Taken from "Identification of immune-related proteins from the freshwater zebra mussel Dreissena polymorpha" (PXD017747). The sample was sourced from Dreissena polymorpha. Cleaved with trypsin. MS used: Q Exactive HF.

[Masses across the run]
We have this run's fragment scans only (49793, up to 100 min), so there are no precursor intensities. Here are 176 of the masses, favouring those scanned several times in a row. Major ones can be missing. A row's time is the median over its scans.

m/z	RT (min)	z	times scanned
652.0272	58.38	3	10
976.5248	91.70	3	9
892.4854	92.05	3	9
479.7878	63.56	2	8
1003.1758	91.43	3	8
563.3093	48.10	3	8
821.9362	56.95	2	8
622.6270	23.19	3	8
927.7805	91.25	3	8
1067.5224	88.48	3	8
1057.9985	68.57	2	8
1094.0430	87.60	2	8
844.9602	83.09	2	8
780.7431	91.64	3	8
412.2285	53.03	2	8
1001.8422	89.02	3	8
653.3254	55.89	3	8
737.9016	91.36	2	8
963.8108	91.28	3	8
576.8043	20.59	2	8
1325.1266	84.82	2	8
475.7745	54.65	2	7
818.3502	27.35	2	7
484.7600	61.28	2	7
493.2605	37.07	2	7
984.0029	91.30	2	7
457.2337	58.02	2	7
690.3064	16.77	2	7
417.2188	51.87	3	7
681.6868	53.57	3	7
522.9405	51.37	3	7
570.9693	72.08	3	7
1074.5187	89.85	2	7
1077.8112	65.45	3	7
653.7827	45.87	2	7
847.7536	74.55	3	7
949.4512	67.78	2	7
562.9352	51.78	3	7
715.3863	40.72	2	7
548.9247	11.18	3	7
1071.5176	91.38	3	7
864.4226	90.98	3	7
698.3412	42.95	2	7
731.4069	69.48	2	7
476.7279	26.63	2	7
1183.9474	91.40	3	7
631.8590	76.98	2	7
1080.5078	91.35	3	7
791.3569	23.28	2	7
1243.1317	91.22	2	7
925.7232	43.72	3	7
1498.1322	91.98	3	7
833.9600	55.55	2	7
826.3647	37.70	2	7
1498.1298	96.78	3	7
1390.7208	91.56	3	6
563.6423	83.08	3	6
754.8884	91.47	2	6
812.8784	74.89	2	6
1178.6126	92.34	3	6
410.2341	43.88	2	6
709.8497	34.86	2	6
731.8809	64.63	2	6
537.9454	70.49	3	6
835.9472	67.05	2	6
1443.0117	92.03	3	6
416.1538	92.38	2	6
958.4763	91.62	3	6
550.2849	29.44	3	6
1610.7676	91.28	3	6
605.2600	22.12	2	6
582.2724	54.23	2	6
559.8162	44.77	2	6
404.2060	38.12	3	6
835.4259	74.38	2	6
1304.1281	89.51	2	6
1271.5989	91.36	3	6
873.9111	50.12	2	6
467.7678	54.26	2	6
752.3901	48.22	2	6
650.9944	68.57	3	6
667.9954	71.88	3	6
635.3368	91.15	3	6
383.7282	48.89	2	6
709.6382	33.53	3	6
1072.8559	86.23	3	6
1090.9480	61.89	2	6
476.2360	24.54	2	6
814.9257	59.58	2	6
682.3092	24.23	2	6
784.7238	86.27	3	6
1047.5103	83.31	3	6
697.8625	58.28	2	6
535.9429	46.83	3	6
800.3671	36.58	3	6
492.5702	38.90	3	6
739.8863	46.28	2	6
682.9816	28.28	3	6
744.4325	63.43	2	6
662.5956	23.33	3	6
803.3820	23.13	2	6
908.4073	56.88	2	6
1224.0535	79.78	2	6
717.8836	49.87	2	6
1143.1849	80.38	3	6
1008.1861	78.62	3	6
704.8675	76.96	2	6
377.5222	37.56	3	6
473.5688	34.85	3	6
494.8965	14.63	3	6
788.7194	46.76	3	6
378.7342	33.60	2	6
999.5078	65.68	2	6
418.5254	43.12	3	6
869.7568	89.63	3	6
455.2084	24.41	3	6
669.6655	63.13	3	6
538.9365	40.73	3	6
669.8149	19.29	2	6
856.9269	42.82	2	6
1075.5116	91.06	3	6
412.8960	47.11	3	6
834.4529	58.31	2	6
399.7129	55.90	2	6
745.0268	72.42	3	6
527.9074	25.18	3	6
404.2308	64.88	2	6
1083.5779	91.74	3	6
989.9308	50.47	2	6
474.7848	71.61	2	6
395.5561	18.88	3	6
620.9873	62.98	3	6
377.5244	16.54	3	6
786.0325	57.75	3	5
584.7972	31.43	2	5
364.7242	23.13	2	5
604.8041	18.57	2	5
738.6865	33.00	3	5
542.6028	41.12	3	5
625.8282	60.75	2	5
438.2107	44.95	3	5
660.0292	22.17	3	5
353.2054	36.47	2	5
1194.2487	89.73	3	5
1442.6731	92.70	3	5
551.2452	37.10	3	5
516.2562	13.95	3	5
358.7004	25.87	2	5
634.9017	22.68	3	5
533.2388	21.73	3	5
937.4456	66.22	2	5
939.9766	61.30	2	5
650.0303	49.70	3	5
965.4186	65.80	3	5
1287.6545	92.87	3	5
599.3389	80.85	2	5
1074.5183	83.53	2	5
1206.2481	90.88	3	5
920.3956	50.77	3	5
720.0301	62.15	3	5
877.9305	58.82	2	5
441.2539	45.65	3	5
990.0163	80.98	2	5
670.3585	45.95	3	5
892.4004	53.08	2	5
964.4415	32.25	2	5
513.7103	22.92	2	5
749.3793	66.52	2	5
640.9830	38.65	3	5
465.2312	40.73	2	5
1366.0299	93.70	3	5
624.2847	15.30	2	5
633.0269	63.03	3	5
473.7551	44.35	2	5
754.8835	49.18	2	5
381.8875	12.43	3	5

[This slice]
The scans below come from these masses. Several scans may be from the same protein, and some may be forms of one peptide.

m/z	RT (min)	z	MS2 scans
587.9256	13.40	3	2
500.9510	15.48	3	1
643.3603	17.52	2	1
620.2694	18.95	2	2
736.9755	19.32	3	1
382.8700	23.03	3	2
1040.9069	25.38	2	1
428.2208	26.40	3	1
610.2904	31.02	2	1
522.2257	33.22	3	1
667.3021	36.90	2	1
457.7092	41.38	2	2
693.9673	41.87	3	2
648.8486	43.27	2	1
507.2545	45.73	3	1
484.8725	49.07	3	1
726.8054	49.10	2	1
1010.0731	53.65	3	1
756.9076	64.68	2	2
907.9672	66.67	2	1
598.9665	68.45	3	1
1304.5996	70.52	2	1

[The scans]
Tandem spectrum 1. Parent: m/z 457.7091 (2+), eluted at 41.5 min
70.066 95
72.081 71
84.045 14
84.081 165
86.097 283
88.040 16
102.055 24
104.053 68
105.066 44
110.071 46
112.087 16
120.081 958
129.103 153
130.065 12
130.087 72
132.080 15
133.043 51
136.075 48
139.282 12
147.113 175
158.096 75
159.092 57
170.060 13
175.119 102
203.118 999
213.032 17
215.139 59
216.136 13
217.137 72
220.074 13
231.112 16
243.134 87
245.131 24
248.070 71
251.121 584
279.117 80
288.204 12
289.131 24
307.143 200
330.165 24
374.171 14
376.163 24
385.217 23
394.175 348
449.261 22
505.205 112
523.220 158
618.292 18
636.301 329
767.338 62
Annotation:
| m/z | ion |
|---|---|
| 147.113 | y1 |
| 307.143 | y2 |
| 394.175 | y3 |
| 523.220 | y4 |
| 636.301 | y5 |
| 767.338 | y6 |
| 279.117 | b2 |
| 129.103 | y1-H2O |
| 130.087 | y1-NH3 |
| 289.131 | y2-H2O |
| 376.163 | y3-H2O |
| 505.205 | y4-H2O |
| 618.292 | y5-H2O |
| 251.121 | a2 |
| 215.139 | int(LE-CO) |
| 217.137 | int(ML-CO) |
| 220.074 | int(SC(+57.02)-CO) |
| 243.134 | int(LE) |
| 245.131 | int(ML) |
| 248.070 | int(SC(+57.02)) |
| 330.165 | int(LES) |
| 374.171 | int(MLE) |
| 84.045 | immonium E-H2O |
| 84.081 | immonium K-NH3 |
| 86.097 | immonium L/I |
| 102.055 | immonium E |
| 104.053 | immonium M |
| 120.081 | immonium F |
| 133.043 | immonium C(cam) |
Match: FMLESC(+57.02)K
Confidence: secure, 99%
Source protein: Metalloendopeptidase (DPMN_132826, A0A9D4FVU7)

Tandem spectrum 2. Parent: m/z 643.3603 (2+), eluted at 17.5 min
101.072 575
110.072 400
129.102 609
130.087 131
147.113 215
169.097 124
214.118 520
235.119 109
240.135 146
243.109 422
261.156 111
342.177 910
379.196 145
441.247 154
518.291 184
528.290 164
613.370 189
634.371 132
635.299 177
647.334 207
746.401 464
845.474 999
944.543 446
Annotation:
| m/z | ion |
|---|---|
| 147.113 | y1 |
| 261.156 | y2 |
| 518.291 | y4 |
| 647.334 | y5 |
| 746.401 | y6 |
| 845.474 | y7 |
| 944.543 | y8 |
| 214.118 | b2 |
| 342.177 | b3 |
| 441.247 | b4 |
| 129.102 | y1-H2O |
| 130.087 | y1-NH3 |
| 528.290 | y9-NH3²⁺ |
| 243.109 | int(NQ) |
| 101.072 | immonium Q |
Match: VNQVVVEKENK
Confidence: secure, 99%
Source protein: Sushi domain-containing protein (DPMN_061126, A0A9D4HI63)

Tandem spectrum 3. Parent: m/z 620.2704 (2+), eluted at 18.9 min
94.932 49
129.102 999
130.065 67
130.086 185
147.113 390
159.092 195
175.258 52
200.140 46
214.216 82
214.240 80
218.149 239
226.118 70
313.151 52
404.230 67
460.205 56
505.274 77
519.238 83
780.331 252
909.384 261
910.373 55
Annotation:
| m/z | ion |
|---|---|
| 147.113 | y1 |
| 218.149 | y2 |
| 404.230 | y3 |
| 505.274 | y4 |
| 780.331 | y6 |
| 909.384 | y7 |
| 519.238 | y8²⁺ |
| 460.205 | b4 |
| 129.102 | y1-H2O |
| 130.086 | y1-NH3 |
| 200.140 | y2-H2O |
| 313.151 | b3-H2O |
| 159.092 | immonium W |
Match: SDKEC(+57.02)DTWAK
Confidence: secure, 99%
Source protein: Metalloendopeptidase (DPMN_132826, A0A9D4FVU7)

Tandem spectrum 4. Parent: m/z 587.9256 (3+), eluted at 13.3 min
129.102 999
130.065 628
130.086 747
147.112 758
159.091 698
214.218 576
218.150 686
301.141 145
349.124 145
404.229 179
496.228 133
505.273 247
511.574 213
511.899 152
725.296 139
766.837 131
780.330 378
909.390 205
Relative to scan 3, the neutral mass is about 522.23 Da heavier. Shared peaks include that scan's y1, y2, y3, y4, y6 and y7.
Annotation:
| m/z | ion |
|---|---|
| 147.112 | y1 |
| 218.150 | y2 |
| 404.229 | y3 |
| 505.273 | y4 |
| 780.330 | y6 |
| 909.390 | y7 |
| 766.837 | y12²⁺ |
| 725.296 | b6 |
| 129.102 | y1-H2O |
| 130.086 | y1-NH3 |
| 349.124 | b3-H2O |
| 496.228 | int(DHRS) |
| 159.091 | immonium W |
Match: NDHRSDKEC(+57.02)DTWAK
Confidence: secure, 99%
Source protein: Metalloendopeptidase (DPMN_132826, A0A9D4FVU7)

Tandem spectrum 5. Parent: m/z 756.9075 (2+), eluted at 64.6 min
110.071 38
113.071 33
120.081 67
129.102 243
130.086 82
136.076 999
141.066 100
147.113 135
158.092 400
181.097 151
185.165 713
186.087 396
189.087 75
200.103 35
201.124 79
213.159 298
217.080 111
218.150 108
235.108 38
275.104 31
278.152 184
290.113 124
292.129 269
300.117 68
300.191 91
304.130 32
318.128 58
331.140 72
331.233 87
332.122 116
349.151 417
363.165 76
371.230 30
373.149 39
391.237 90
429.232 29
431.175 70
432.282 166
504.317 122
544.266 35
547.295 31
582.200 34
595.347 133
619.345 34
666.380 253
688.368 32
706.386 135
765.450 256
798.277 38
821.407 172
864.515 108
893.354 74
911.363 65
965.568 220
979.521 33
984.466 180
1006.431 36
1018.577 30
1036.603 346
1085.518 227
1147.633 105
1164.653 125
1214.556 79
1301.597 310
Annotation:
| m/z | ion |
|---|---|
| 147.113 | y1 |
| 218.150 | y2 |
| 331.233 | y3 |
| 432.282 | y4 |
| 595.347 | y5 |
| 666.380 | y6 |
| 765.450 | y7 |
| 864.515 | y8 |
| 965.568 | y9 |
| 1036.603 | y10 |
| 1164.653 | y11 |
| 186.087 | b2 |
| 349.151 | b3 |
| 129.102 | y1-H2O |
| 130.086 | y1-NH3 |
| 201.124 | y2-NH3 |
| 1147.633 | y11-NH3 |
| 331.140 | b3-H2O |
| 332.122 | b3-NH3 |
| 158.092 | a2 |
| 200.103 | int(QA) |
| 235.108 | int(AY) |
| 292.129 | int(YQ) |
| 300.191 | int(TVV) |
| 363.165 | int(AYQ) |
| 371.230 | int(ATVV) |
| 136.076 | immonium Y |
Match: NAYQATVVAYTLAK
Confidence: secure, 99%
Source protein: Uncharacterized protein (DPMN_178352, A0A9D4EC12)

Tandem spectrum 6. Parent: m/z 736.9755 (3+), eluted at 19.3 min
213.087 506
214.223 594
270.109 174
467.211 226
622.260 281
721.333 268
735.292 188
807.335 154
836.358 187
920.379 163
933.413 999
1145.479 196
Annotation:
| m/z | ion |
|---|---|
| 622.260 | y5 |
| 721.333 | y6 |
| 836.358 | y7 |
| 933.413 | y8 |
| 467.211 | y8²⁺ |
| 1145.479 | y10 |
| 735.292 | b6 |
| 920.379 | b8 |
| 213.087 | int(PD) |
| 270.109 | int(GPD) |
Match: KTC(+57.02)NAC(+57.02)ANSGPDPDVNC(+57.02)SNK
Confidence: probable, 90%
Source protein: Metalloendopeptidase (DPMN_132826, A0A9D4FVU7)

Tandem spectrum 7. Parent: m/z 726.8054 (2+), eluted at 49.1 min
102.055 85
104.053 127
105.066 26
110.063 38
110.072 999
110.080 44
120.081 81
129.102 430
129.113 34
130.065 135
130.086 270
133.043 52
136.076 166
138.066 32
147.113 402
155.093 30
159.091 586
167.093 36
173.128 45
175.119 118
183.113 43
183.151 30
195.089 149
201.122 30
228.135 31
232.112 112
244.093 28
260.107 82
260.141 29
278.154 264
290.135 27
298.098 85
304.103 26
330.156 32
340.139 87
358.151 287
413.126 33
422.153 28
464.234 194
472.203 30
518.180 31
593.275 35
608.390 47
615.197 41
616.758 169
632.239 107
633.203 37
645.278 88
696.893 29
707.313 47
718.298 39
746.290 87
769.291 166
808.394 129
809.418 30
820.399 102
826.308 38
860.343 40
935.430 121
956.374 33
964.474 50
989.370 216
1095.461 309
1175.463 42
Annotation:
| m/z | ion |
|---|---|
| 147.113 | y1 |
| 278.154 | y2 |
| 464.234 | y3 |
| 593.275 | y4 |
| 707.313 | y5 |
| 820.399 | y6 |
| 935.430 | y7 |
| 1095.461 | y8 |
| 616.758 | y9²⁺ |
| 645.278 | y10²⁺ |
| 358.151 | b3 |
| 518.180 | b4 |
| 633.203 | b5 |
| 746.290 | b6 |
| 860.343 | b7 |
| 989.370 | b8 |
| 1175.463 | b9 |
| 129.102 | y1-H2O |
| 130.086 | y1-NH3 |
| 260.141 | y2-H2O |
| 340.139 | b3-H2O |
| 615.197 | b5-H2O |
| 422.153 | b7-NH3²⁺ |
| 330.156 | a3 |
| 718.298 | p-NH3²⁺ |
| 167.093 | int(GH-CO) |
| 195.089 | int(GH) |
| 228.135 | int(LN) |
| 244.093 | int(NE) |
| 298.098 | int(HC(+57.02)) |
| 413.126 | int(HC(+57.02)D) |
| 472.203 | int(DLNE) |
| 102.055 | immonium E |
| 104.053 | immonium M |
| 110.072 | immonium H |
| 133.043 | immonium C(cam) |
| 136.076 | immonium Y |
| 159.091 | immonium W |
Match: YGHC(+57.02)DLNEWMK
Confidence: secure, 99%
Source protein: Metalloendopeptidase (DPMN_132826, A0A9D4FVU7)

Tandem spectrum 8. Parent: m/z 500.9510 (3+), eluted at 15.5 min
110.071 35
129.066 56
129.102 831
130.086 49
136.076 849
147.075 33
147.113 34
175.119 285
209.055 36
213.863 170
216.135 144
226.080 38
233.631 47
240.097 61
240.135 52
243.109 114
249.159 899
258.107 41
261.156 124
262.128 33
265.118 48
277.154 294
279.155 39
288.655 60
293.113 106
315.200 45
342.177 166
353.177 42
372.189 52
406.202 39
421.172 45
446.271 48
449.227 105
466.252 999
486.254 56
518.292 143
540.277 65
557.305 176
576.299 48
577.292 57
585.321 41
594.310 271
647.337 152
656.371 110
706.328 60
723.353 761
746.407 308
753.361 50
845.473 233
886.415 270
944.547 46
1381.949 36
Against scan 2, this peptide measures about 215.13 Da heavier. Recurring here: scan 2's y1, y2, y4, y5, y6, y7 and y8. Shifted by that mass: scan 2's b3 to 557.305 (b5 here), b4 to 656.371 (b6 here).
Annotation:
| m/z | ion |
|---|---|
| 147.113 | y1 |
| 261.156 | y2 |
| 518.292 | y4 |
| 647.337 | y5 |
| 746.407 | y6 |
| 845.473 | y7 |
| 944.547 | y8 |
| 216.135 | b2 |
| 315.200 | b3 |
| 557.305 | b5 |
| 279.155 | b5²⁺ |
| 656.371 | b6 |
| 129.102 | y1-H2O |
| 130.086 | y1-NH3 |
| 372.189 | y3-H2O |
| 540.277 | b5-NH3 |
Match: SKVNQVVVEKENK
Confidence: secure, 99%
Source protein: Sushi domain-containing protein (DPMN_061126, A0A9D4HI63)

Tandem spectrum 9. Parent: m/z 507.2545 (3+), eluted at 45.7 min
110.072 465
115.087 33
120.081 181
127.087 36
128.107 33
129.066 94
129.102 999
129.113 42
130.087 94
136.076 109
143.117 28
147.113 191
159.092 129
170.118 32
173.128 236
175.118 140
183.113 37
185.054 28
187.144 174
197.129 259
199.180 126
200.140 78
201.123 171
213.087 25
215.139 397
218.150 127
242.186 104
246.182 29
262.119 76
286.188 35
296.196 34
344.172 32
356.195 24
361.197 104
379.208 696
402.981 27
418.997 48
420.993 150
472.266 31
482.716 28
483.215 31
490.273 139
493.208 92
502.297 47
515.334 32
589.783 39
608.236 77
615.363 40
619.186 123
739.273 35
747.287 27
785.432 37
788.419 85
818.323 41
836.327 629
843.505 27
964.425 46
Annotation:
| m/z | ion |
|---|---|
| 147.113 | y1 |
| 218.150 | y2 |
| 493.208 | y4 |
| 608.236 | y5 |
| 739.273 | y6 |
| 836.327 | y7 |
| 964.425 | y8 |
| 482.716 | y8²⁺ |
| 589.783 | y10²⁺ |
| 129.102 | y1-H2O |
| 130.087 | y1-NH3 |
| 200.140 | y2-H2O |
| 201.123 | y2-NH3 |
| 818.323 | y7-H2O |
| 215.139 | a2 |
| 619.186 | int(PMDC(+57.02)D) |
| 483.215 | y8²⁺ isotope |
Match: EIVTLKPMDC(+57.02)DAK
Confidence: secure, 99%
Source protein: Lipoprotein (DPMN_148138, A0A9D4IZX9)

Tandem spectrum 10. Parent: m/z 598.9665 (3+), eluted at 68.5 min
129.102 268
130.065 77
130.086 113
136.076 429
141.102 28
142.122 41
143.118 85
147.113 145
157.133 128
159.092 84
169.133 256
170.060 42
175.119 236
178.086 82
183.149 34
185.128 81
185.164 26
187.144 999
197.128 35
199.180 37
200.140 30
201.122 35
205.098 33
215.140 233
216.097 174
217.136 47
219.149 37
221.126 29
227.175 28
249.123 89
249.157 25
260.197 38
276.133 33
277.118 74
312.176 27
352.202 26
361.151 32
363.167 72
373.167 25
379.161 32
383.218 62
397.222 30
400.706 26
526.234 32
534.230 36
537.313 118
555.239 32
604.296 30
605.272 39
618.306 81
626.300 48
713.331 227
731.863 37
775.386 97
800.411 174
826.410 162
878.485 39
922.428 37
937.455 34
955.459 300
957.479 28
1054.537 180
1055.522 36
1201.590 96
Annotation:
| m/z | ion |
|---|---|
| 175.119 | y1 |
| 312.176 | y2 |
| 383.218 | y3 |
| 626.300 | y5 |
| 713.331 | y6 |
| 826.410 | y7 |
| 955.459 | y8 |
| 1054.537 | y9 |
| 1201.590 | y10 |
| 215.140 | b2 |
| 937.455 | y8-H2O |
| 197.128 | b2-H2O |
| 187.144 | a2 |
| 201.122 | int(IS) |
| 216.097 | int(SQ) |
| 276.133 | int(QF) |
| 361.151 | int(YSQ-H2O) |
| 363.167 | int(SQF) |
| 379.161 | int(YSQ) |
| 136.076 | immonium Y |
Match: TLYSQFVEISNEAHR picked at isotope +1
Confidence: secure, 99%
Source protein: Angiotensin-converting enzyme (DPMN_080196, A0A9D3YV62)

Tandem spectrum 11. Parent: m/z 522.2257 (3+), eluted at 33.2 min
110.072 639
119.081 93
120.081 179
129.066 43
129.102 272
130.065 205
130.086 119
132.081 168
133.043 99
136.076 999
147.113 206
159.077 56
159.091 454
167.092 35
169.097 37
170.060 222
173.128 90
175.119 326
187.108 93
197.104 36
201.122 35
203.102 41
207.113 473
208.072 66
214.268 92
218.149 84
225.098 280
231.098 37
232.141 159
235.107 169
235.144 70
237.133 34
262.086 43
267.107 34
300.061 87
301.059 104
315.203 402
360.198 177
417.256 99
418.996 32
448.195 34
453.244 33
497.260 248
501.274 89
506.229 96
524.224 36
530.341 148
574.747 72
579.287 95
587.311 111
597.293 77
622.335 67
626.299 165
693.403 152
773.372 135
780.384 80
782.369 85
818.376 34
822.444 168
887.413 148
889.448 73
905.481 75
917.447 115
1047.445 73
Annotation:
| m/z | ion |
|---|---|
| 175.119 | y1 |
| 232.141 | y2 |
| 360.198 | y3 |
| 497.260 | y4 |
| 626.299 | y5 |
| 773.372 | y6 |
| 887.413 | y7 |
| 1047.445 | y8 |
| 524.224 | y8²⁺ |
| 574.747 | y9²⁺ |
| 110.072 | immonium H |
| 120.081 | immonium F |
| 133.043 | immonium C(cam) |
| 159.091 | immonium W |
Match: WTETC(+57.02)NFEHQGR
Confidence: secure, 99%
Source protein: SCP domain-containing protein (DPMN_187403, A0A9D4DN97)

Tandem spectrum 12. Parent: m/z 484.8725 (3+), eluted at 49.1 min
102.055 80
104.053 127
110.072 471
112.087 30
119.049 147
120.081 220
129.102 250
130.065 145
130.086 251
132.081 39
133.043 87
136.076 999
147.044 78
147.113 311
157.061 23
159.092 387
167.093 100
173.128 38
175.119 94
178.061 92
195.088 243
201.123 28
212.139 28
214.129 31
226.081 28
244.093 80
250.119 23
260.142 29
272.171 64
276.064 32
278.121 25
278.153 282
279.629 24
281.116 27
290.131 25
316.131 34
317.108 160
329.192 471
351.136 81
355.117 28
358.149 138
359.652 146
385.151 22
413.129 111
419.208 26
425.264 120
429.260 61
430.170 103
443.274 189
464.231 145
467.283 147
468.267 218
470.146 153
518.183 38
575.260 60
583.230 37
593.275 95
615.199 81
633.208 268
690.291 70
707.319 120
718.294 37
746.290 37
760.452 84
Same neutral mass as scan 7, in a different charge state and at about the same time. The peaks in common include scan 7's b4, b5, b6, y1, y2, y3, y4 and y5.
Annotation:
| m/z | ion |
|---|---|
| 147.113 | y1 |
| 278.153 | y2 |
| 464.231 | y3 |
| 593.275 | y4 |
| 707.319 | y5 |
| 358.149 | b3 |
| 518.183 | b4 |
| 633.208 | b5 |
| 317.108 | b5²⁺ |
| 746.290 | b6 |
| 129.102 | y1-H2O |
| 130.086 | y1-NH3 |
| 260.142 | y2-H2O |
| 575.260 | y4-H2O |
| 690.291 | y5-NH3 |
| 615.199 | b5-H2O |
| 718.294 | a6 |
| 167.093 | int(GH-CO) |
| 195.088 | int(GH) |
| 226.081 | int(NE-H2O) |
| 244.093 | int(NE) |
| 276.064 | int(C(+57.02)D) |
| 316.131 | int(EW) |
| 355.117 | int(GHC(+57.02)) |
| 430.170 | int(NEW) |
| 470.146 | int(GHC(+57.02)D) |
| 102.055 | immonium E |
| 104.053 | immonium M |
| 110.072 | immonium H |
| 133.043 | immonium C(cam) |
| 136.076 | immonium Y |
| 159.092 | immonium W |
Match: YGHC(+57.02)DLNEWMK
Confidence: secure, 99%
Source protein: Metalloendopeptidase (DPMN_132826, A0A9D4FVU7)

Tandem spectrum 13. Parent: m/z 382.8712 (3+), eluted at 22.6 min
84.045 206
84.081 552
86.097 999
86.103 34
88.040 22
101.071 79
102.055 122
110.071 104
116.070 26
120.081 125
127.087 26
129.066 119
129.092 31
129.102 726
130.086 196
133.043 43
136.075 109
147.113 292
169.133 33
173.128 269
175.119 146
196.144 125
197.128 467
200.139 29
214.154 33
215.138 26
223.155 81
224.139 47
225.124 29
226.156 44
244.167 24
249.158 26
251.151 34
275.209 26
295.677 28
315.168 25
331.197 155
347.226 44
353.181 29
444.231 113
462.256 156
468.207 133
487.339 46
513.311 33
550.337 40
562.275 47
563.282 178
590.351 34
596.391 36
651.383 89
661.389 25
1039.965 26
Annotation:
| m/z | ion |
|---|---|
| 147.113 | y1 |
| 347.226 | y3 |
| 462.256 | y4 |
| 590.351 | y5 |
| 295.677 | y5²⁺ |
| 661.389 | y6 |
| 331.197 | y6²⁺ |
| 129.102 | y1-H2O |
| 130.086 | y1-NH3 |
| 444.231 | y8-H2O²⁺ |
| 224.139 | b2-H2O |
| 225.124 | b2-NH3 |
| 353.181 | b3-H2O |
| 468.207 | b4-H2O |
| 101.071 | a1 |
| 214.154 | a2 |
| 315.168 | int(DAK) |
| 84.045 | immonium E-H2O |
| 84.081 | immonium K-NH3 |
| 86.097 | immonium L/I |
| 88.040 | immonium D |
| 102.055 | immonium E |
Match: QIEDAKDSLK
Confidence: probable, 95%
Source protein: C1q domain-containing protein (DPMN_133676, A0A9D4FUS3)

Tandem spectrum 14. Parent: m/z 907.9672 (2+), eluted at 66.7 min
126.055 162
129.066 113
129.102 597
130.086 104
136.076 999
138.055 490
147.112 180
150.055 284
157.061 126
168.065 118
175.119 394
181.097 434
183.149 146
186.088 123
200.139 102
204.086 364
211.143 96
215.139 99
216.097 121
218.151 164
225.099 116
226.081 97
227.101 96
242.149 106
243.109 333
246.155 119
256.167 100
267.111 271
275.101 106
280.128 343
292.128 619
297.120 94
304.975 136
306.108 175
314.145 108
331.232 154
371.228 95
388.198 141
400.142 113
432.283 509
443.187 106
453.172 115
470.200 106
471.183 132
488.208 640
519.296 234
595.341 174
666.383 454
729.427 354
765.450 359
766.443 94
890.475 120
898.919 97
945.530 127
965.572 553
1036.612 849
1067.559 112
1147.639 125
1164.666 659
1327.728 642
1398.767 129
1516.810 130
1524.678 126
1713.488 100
Against scan 5, the neutral mass is about 302.12 Da heavier. The peaks in common include that scan's y3, y4, y5, y6, y7, y9, y10 and y11. Shifted by that mass: scan 5's b2 to 488.208 (b5 here).
Annotation:
| m/z | ion |
|---|---|
| 147.112 | y1 |
| 218.151 | y2 |
| 331.232 | y3 |
| 432.283 | y4 |
| 595.341 | y5 |
| 666.383 | y6 |
| 765.450 | y7 |
| 965.572 | y9 |
| 1036.612 | y10 |
| 1164.666 | y11 |
| 1327.728 | y12 |
| 1398.767 | y13 |
| 488.208 | b5 |
| 129.102 | y1-H2O |
| 130.086 | y1-NH3 |
| 200.139 | y2-H2O |
| 1147.639 | y11-NH3 |
| 157.061 | b2-H2O |
| 400.142 | b4-NH3 |
| 470.200 | b5-H2O |
| 471.183 | b5-NH3 |
| 186.088 | int(NA) |
| 215.139 | int(TL) |
| 216.097 | int(SQ) |
| 243.109 | int(QN) |
| 292.128 | int(YQ) |
| 314.145 | int(QNA) |
| 371.228 | int(ATVV) |
| 136.076 | immonium Y |
Match: SSQNAYQATVVAYTLAK
Confidence: secure, 99%
Source protein: Uncharacterized protein (DPMN_178352, A0A9D4EC12)

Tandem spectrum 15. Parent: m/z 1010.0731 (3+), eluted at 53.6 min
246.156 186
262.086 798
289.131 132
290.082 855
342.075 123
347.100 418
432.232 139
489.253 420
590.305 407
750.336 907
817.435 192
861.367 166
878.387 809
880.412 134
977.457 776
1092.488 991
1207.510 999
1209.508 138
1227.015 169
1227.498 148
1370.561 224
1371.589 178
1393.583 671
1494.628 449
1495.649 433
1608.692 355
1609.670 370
Annotation:
| m/z | ion |
|---|---|
| 246.156 | y2 |
| 432.232 | y3 |
| 489.253 | y4 |
| 590.305 | y5 |
| 750.336 | y6 |
| 878.387 | y7 |
| 977.457 | y8 |
| 1092.488 | y9 |
| 1207.510 | y10 |
| 1393.583 | y11 |
| 1494.628 | y12 |
| 1608.692 | y13 |
| 1227.015 | y22²⁺ |
| 290.082 | b2 |
| 347.100 | b3 |
| 861.367 | y7-NH3 |
| 262.086 | a2 |
| 289.131 | int(C(+57.02)K) |
Match: C(+57.02)EGNDGGGGAQEC(+57.02)KNTWDDVQC(+57.02)TGWAR
Confidence: secure, 99%
Source protein: Metalloendopeptidase (DPMN_132826, A0A9D4FVU7)

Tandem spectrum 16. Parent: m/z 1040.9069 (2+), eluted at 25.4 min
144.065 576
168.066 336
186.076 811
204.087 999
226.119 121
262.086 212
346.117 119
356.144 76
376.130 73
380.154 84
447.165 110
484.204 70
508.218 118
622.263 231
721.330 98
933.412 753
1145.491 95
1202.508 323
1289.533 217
Relative to scan 6, the neutral mass is about 128.11 Da lighter. Recurring here: that scan's y5, y6, y8 and y10.
Annotation:
| m/z | ion |
|---|---|
| 508.218 | y4 |
| 622.263 | y5 |
| 721.330 | y6 |
| 933.412 | y8 |
| 1145.491 | y10 |
| 1202.508 | y11 |
| 1289.533 | y12 |
| 262.086 | b2 |
| 376.130 | b3 |
| 447.165 | b4 |
| 346.117 | int(C(+57.02)NA) |
Match: TC(+57.02)NAC(+57.02)ANSGPDPDVNC(+57.02)SNK
Confidence: secure, 99%
Source protein: Metalloendopeptidase (DPMN_132826, A0A9D4FVU7)

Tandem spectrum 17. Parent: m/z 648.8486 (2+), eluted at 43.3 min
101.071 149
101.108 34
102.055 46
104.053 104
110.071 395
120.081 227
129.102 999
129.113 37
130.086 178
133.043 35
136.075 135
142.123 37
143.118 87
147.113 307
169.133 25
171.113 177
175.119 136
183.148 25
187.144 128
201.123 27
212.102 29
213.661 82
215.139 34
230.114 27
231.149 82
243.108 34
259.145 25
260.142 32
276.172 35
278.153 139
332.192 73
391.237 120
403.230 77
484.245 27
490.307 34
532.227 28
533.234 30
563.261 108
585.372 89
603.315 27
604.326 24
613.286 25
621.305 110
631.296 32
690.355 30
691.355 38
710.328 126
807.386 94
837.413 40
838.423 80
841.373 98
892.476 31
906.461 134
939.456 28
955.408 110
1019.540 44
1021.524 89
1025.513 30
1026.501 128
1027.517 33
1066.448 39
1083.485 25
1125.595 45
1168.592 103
Annotation:
| m/z | ion |
|---|---|
| 147.113 | y1 |
| 278.153 | y2 |
| 391.237 | y3 |
| 490.307 | y4 |
| 892.476 | y8 |
| 1021.524 | y9 |
| 1168.592 | y10 |
| 276.172 | b2 |
| 807.386 | b7 |
| 906.461 | b8 |
| 1019.540 | b9 |
| 129.102 | y1-H2O |
| 130.086 | y1-NH3 |
| 260.142 | y2-H2O |
| 259.145 | b2-NH3 |
| 101.108 | a1 |
| 102.055 | immonium E |
| 104.053 | immonium M |
| 120.081 | immonium F |
Match: KFEETTAVIMK
Confidence: secure, 99%
Source protein: Sushi domain-containing protein (DPMN_061126, A0A9D4HI63)
Probable co-eluting peptide: LTQNMFC(+57.02)AGQK, 2+, precursor 649.31. Ions: b2 215.139, y3 332.192, y4 403.230, y5 563.261, y6 710.328, y7 841.373, y8 955.408

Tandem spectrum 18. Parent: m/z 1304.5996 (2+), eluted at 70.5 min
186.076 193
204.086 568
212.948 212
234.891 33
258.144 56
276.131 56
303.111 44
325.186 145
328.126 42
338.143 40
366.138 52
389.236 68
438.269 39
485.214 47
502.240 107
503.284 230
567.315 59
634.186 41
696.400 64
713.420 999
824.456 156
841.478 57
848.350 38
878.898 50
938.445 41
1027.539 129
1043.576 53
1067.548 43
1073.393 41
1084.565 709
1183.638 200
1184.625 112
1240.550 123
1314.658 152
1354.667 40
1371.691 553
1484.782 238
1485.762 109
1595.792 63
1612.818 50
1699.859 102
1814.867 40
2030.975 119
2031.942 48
Annotation:
| m/z | ion |
|---|---|
| 389.236 | y3 |
| 503.284 | y4 |
| 713.420 | y6 |
| 841.478 | y7 |
| 1027.539 | y9 |
| 1084.565 | y10 |
| 1183.638 | y11 |
| 1314.658 | y12 |
| 1371.691 | y13 |
| 1484.782 | y14 |
| 1612.818 | y15 |
| 1699.859 | y16 |
| 2030.975 | y19 |
| 276.131 | b2 |
| 258.144 | y2-H2O |
| 696.400 | y6-NH3 |
| 824.456 | y7-NH3 |
| 1067.548 | y10-NH3 |
| 1354.667 | y13-NH3 |
| 1595.792 | y15-NH3 |
| 303.111 | int(NGM) |
| 325.186 | int(PLN) |
| 438.269 | int(PLNL) |
| 567.315 | int(PLNLE) |
Match: FQNGMGC(+57.02)NSQLGMVGGEQPLNLEK
Confidence: secure, 99%
Source protein: Metalloendopeptidase (DPMN_132826, A0A9D4FVU7)

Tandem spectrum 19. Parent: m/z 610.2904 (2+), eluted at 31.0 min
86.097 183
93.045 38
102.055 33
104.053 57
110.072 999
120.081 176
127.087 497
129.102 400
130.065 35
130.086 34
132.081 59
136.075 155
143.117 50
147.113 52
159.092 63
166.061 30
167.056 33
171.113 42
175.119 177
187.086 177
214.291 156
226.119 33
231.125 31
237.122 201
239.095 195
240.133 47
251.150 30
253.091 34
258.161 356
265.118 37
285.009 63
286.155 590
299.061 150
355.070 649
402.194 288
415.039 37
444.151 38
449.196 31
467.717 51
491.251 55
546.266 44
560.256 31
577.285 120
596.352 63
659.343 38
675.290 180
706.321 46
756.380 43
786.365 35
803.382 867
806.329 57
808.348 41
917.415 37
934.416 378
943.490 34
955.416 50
Annotation:
| m/z | ion |
|---|---|
| 147.113 | y1 |
| 577.285 | y4 |
| 706.321 | y5 |
| 803.382 | y6 |
| 402.194 | y6²⁺ |
| 934.416 | y7 |
| 467.717 | y7²⁺ |
| 286.155 | b2 |
| 129.102 | y1-H2O |
| 130.086 | y1-NH3 |
| 560.256 | y4-NH3 |
| 786.365 | y6-NH3 |
| 258.161 | a2 |
| 102.055 | immonium E |
| 104.053 | immonium M |
| 159.092 | immonium W |
Match: VWMPENC(+57.02)RK
Confidence: secure, 99%
Source protein: Metalloendopeptidase (DPMN_132826, A0A9D4FVU7)

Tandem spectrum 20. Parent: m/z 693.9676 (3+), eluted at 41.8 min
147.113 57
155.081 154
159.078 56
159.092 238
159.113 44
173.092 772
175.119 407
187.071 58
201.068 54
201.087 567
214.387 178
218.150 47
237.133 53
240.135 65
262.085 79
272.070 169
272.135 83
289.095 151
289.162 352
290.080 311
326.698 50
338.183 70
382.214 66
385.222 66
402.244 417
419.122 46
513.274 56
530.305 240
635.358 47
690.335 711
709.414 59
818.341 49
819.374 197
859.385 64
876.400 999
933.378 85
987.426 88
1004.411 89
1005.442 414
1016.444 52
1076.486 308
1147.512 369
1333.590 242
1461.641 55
Annotation:
| m/z | ion |
|---|---|
| 175.119 | y1 |
| 289.162 | y2 |
| 402.244 | y3 |
| 530.305 | y4 |
| 690.335 | y5 |
| 819.374 | y6 |
| 876.400 | y7 |
| 1005.442 | y8 |
| 1076.486 | y9 |
| 1147.512 | y10 |
| 1333.590 | y11 |
| 201.087 | b2 |
| 933.378 | b7 |
| 1004.411 | b8 |
| 272.135 | y2-NH3 |
| 385.222 | y3-NH3 |
| 513.274 | y4-NH3 |
| 987.426 | y8-H2O |
| 173.092 | a2 |
| 159.078 | int(EG-CO) |
| 187.071 | int(EG) |
| 262.085 | int(EC(+57.02)-CO) |
| 272.070 | int(EC(+57.02)-H2O) |
| 289.095 | int(C(+57.02)Q) |
| 290.080 | int(EC(+57.02)) |
| 419.122 | int(EEC(+57.02)) |
| 159.092 | immonium W |
Match: AEEC(+57.02)EKWAAEGEC(+57.02)QINR
Confidence: secure, 99%
Source protein: Metalloendopeptidase (DPMN_132826, A0A9D4FVU7)

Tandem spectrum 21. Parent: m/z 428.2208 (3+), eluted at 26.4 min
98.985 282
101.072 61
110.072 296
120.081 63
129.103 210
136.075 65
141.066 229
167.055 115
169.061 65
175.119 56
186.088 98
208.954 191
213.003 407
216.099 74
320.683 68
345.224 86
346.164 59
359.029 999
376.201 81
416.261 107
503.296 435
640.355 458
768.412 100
Annotation:
| m/z | ion |
|---|---|
| 175.119 | y1 |
| 345.224 | y3 |
| 416.261 | y4 |
| 503.296 | y5 |
| 640.355 | y6 |
| 320.683 | y6²⁺ |
| 768.412 | y7 |
| 186.088 | b2 |
| 376.201 | y7-NH3²⁺ |
| 169.061 | b2-NH3 |
| 216.099 | int(NT) |
| 101.072 | immonium Q |
| 110.072 | immonium H |
Match: ANTDIQHSALGR
Confidence: secure, 99%
Source protein: Ig-like domain-containing protein (DPMN_093215, A0A9D4R1N1)

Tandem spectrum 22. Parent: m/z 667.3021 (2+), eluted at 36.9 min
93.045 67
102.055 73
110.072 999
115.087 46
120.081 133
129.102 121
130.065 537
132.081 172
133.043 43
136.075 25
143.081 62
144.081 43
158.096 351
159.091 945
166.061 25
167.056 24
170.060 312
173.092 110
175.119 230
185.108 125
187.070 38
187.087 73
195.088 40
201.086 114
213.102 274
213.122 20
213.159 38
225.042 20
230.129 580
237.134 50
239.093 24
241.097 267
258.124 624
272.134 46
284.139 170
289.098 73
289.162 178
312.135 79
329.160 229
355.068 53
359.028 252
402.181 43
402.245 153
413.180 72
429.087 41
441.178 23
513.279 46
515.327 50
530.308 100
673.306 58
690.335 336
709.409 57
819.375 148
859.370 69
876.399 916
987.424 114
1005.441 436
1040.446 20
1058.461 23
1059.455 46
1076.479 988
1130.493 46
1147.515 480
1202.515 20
Relative to scan 20, this peptide measures about 746.29 Da lighter. Shared peaks include scan 20's y3, y4, y5, y6, y7, y8, y9 and y10. Shifted by that mass: that scan's b8 to 258.124 (b2 here).
Annotation:
| m/z | ion |
|---|---|
| 175.119 | y1 |
| 289.162 | y2 |
| 402.245 | y3 |
| 530.308 | y4 |
| 690.335 | y5 |
| 819.375 | y6 |
| 876.399 | y7 |
| 1005.441 | y8 |
| 1076.479 | y9 |
| 1147.515 | y10 |
| 258.124 | b2 |
| 329.160 | b3 |
| 272.134 | y2-NH3 |
| 513.279 | y4-NH3 |
| 673.306 | y5-NH3 |
| 859.370 | y7-NH3 |
| 987.424 | y8-H2O |
| 1058.461 | y9-H2O |
| 1059.455 | y9-NH3 |
| 1130.493 | y10-NH3 |
| 230.129 | a2 |
| 115.087 | int(AA-CO) |
| 143.081 | int(AA) |
| 173.092 | int(AE-CO) |
| 187.070 | int(EG) |
| 201.086 | int(AE) |
| 289.098 | int(C(+57.02)Q) |
| 402.181 | int(C(+57.02)QI) |
| 102.055 | immonium E |
| 133.043 | immonium C(cam) |
| 159.091 | immonium W |
Match: WAAEGEC(+57.02)QINR
Confidence: secure, 99%
Source protein: Metalloendopeptidase (DPMN_132826, A0A9D4FVU7)

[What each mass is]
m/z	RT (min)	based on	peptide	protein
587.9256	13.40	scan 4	NDHRSDKEC(+57.02)DTWAK	Metalloendopeptidase (A0A9D4FVU7)
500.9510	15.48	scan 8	SKVNQVVVEKENK	Sushi domain-containing protein (A0A9D4HI63)
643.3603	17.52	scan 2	VNQVVVEKENK	Sushi domain-containing protein (A0A9D4HI63)
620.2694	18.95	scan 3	SDKEC(+57.02)DTWAK	Metalloendopeptidase (A0A9D4FVU7)
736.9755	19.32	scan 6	KTC(+57.02)NAC(+57.02)ANSGPDPDVNC(+57.02)SNK	Metalloendopeptidase (A0A9D4FVU7)
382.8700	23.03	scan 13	QIEDAKDSLK	C1q domain-containing protein (A0A9D4FUS3)
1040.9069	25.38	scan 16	TC(+57.02)NAC(+57.02)ANSGPDPDVNC(+57.02)SNK	Metalloendopeptidase (A0A9D4FVU7)
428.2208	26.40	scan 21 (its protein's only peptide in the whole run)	ANTDIQHSALGR	Ig-like domain-containing protein (A0A9D4R1N1) (rests on one peptide)
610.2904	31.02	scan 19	VWMPENC(+57.02)RK	Metalloendopeptidase (A0A9D4FVU7)
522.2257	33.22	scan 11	WTETC(+57.02)NFEHQGR	SCP domain-containing protein (A0A9D4DN97)
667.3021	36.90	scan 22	WAAEGEC(+57.02)QINR	Metalloendopeptidase (A0A9D4FVU7)
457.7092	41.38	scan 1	FMLESC(+57.02)K	Metalloendopeptidase (A0A9D4FVU7)
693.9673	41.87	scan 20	AEEC(+57.02)EKWAAEGEC(+57.02)QINR	Metalloendopeptidase (A0A9D4FVU7)
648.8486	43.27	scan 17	KFEETTAVIMK	Sushi domain-containing protein (A0A9D4HI63)
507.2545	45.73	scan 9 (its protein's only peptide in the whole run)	EIVTLKPMDC(+57.02)DAK	Lipoprotein (A0A9D4IZX9) (rests on one peptide)
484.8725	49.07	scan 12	YGHC(+57.02)DLNEWMK	Metalloendopeptidase (A0A9D4FVU7)
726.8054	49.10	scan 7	YGHC(+57.02)DLNEWMK	Metalloendopeptidase (A0A9D4FVU7)
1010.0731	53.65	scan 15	C(+57.02)EGNDGGGGAQEC(+57.02)KNTWDDVQC(+57.02)TGWAR	Metalloendopeptidase (A0A9D4FVU7)
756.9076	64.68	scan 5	NAYQATVVAYTLAK	Uncharacterized protein (A0A9D4EC12)
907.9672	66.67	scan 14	SSQNAYQATVVAYTLAK	Uncharacterized protein (A0A9D4EC12)
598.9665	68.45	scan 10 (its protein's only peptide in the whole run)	TLYSQFVEISNEAHR picked at isotope +1	Angiotensin-converting enzyme (A0A9D3YV62) (rests on one peptide)
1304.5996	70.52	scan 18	FQNGMGC(+57.02)NSQLGMVGGEQPLNLEK	Metalloendopeptidase (A0A9D4FVU7)

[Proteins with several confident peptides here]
- Scans 1, 3, 4, 6, 7, 12, 15, 16, 18, 19, 20 and 22: 11 peptides of Metalloendopeptidase (DPMN_132826, A0A9D4FVU7). These scans cover residues 181-204, 388-394, 441-460, 464-489, 549-575 and 625-649 of its 758 residues.
- Scans 2, 8 and 17: 3 peptides of Sushi domain-containing protein (DPMN_061126, A0A9D4HI63). These scans cover residues 121-133 and 159-169 of its 758 residues.
- Scans 5 and 14: 2 peptides of Uncharacterized protein (DPMN_178352, A0A9D4EC12). These scans cover residues 82-98 of its 131 residues.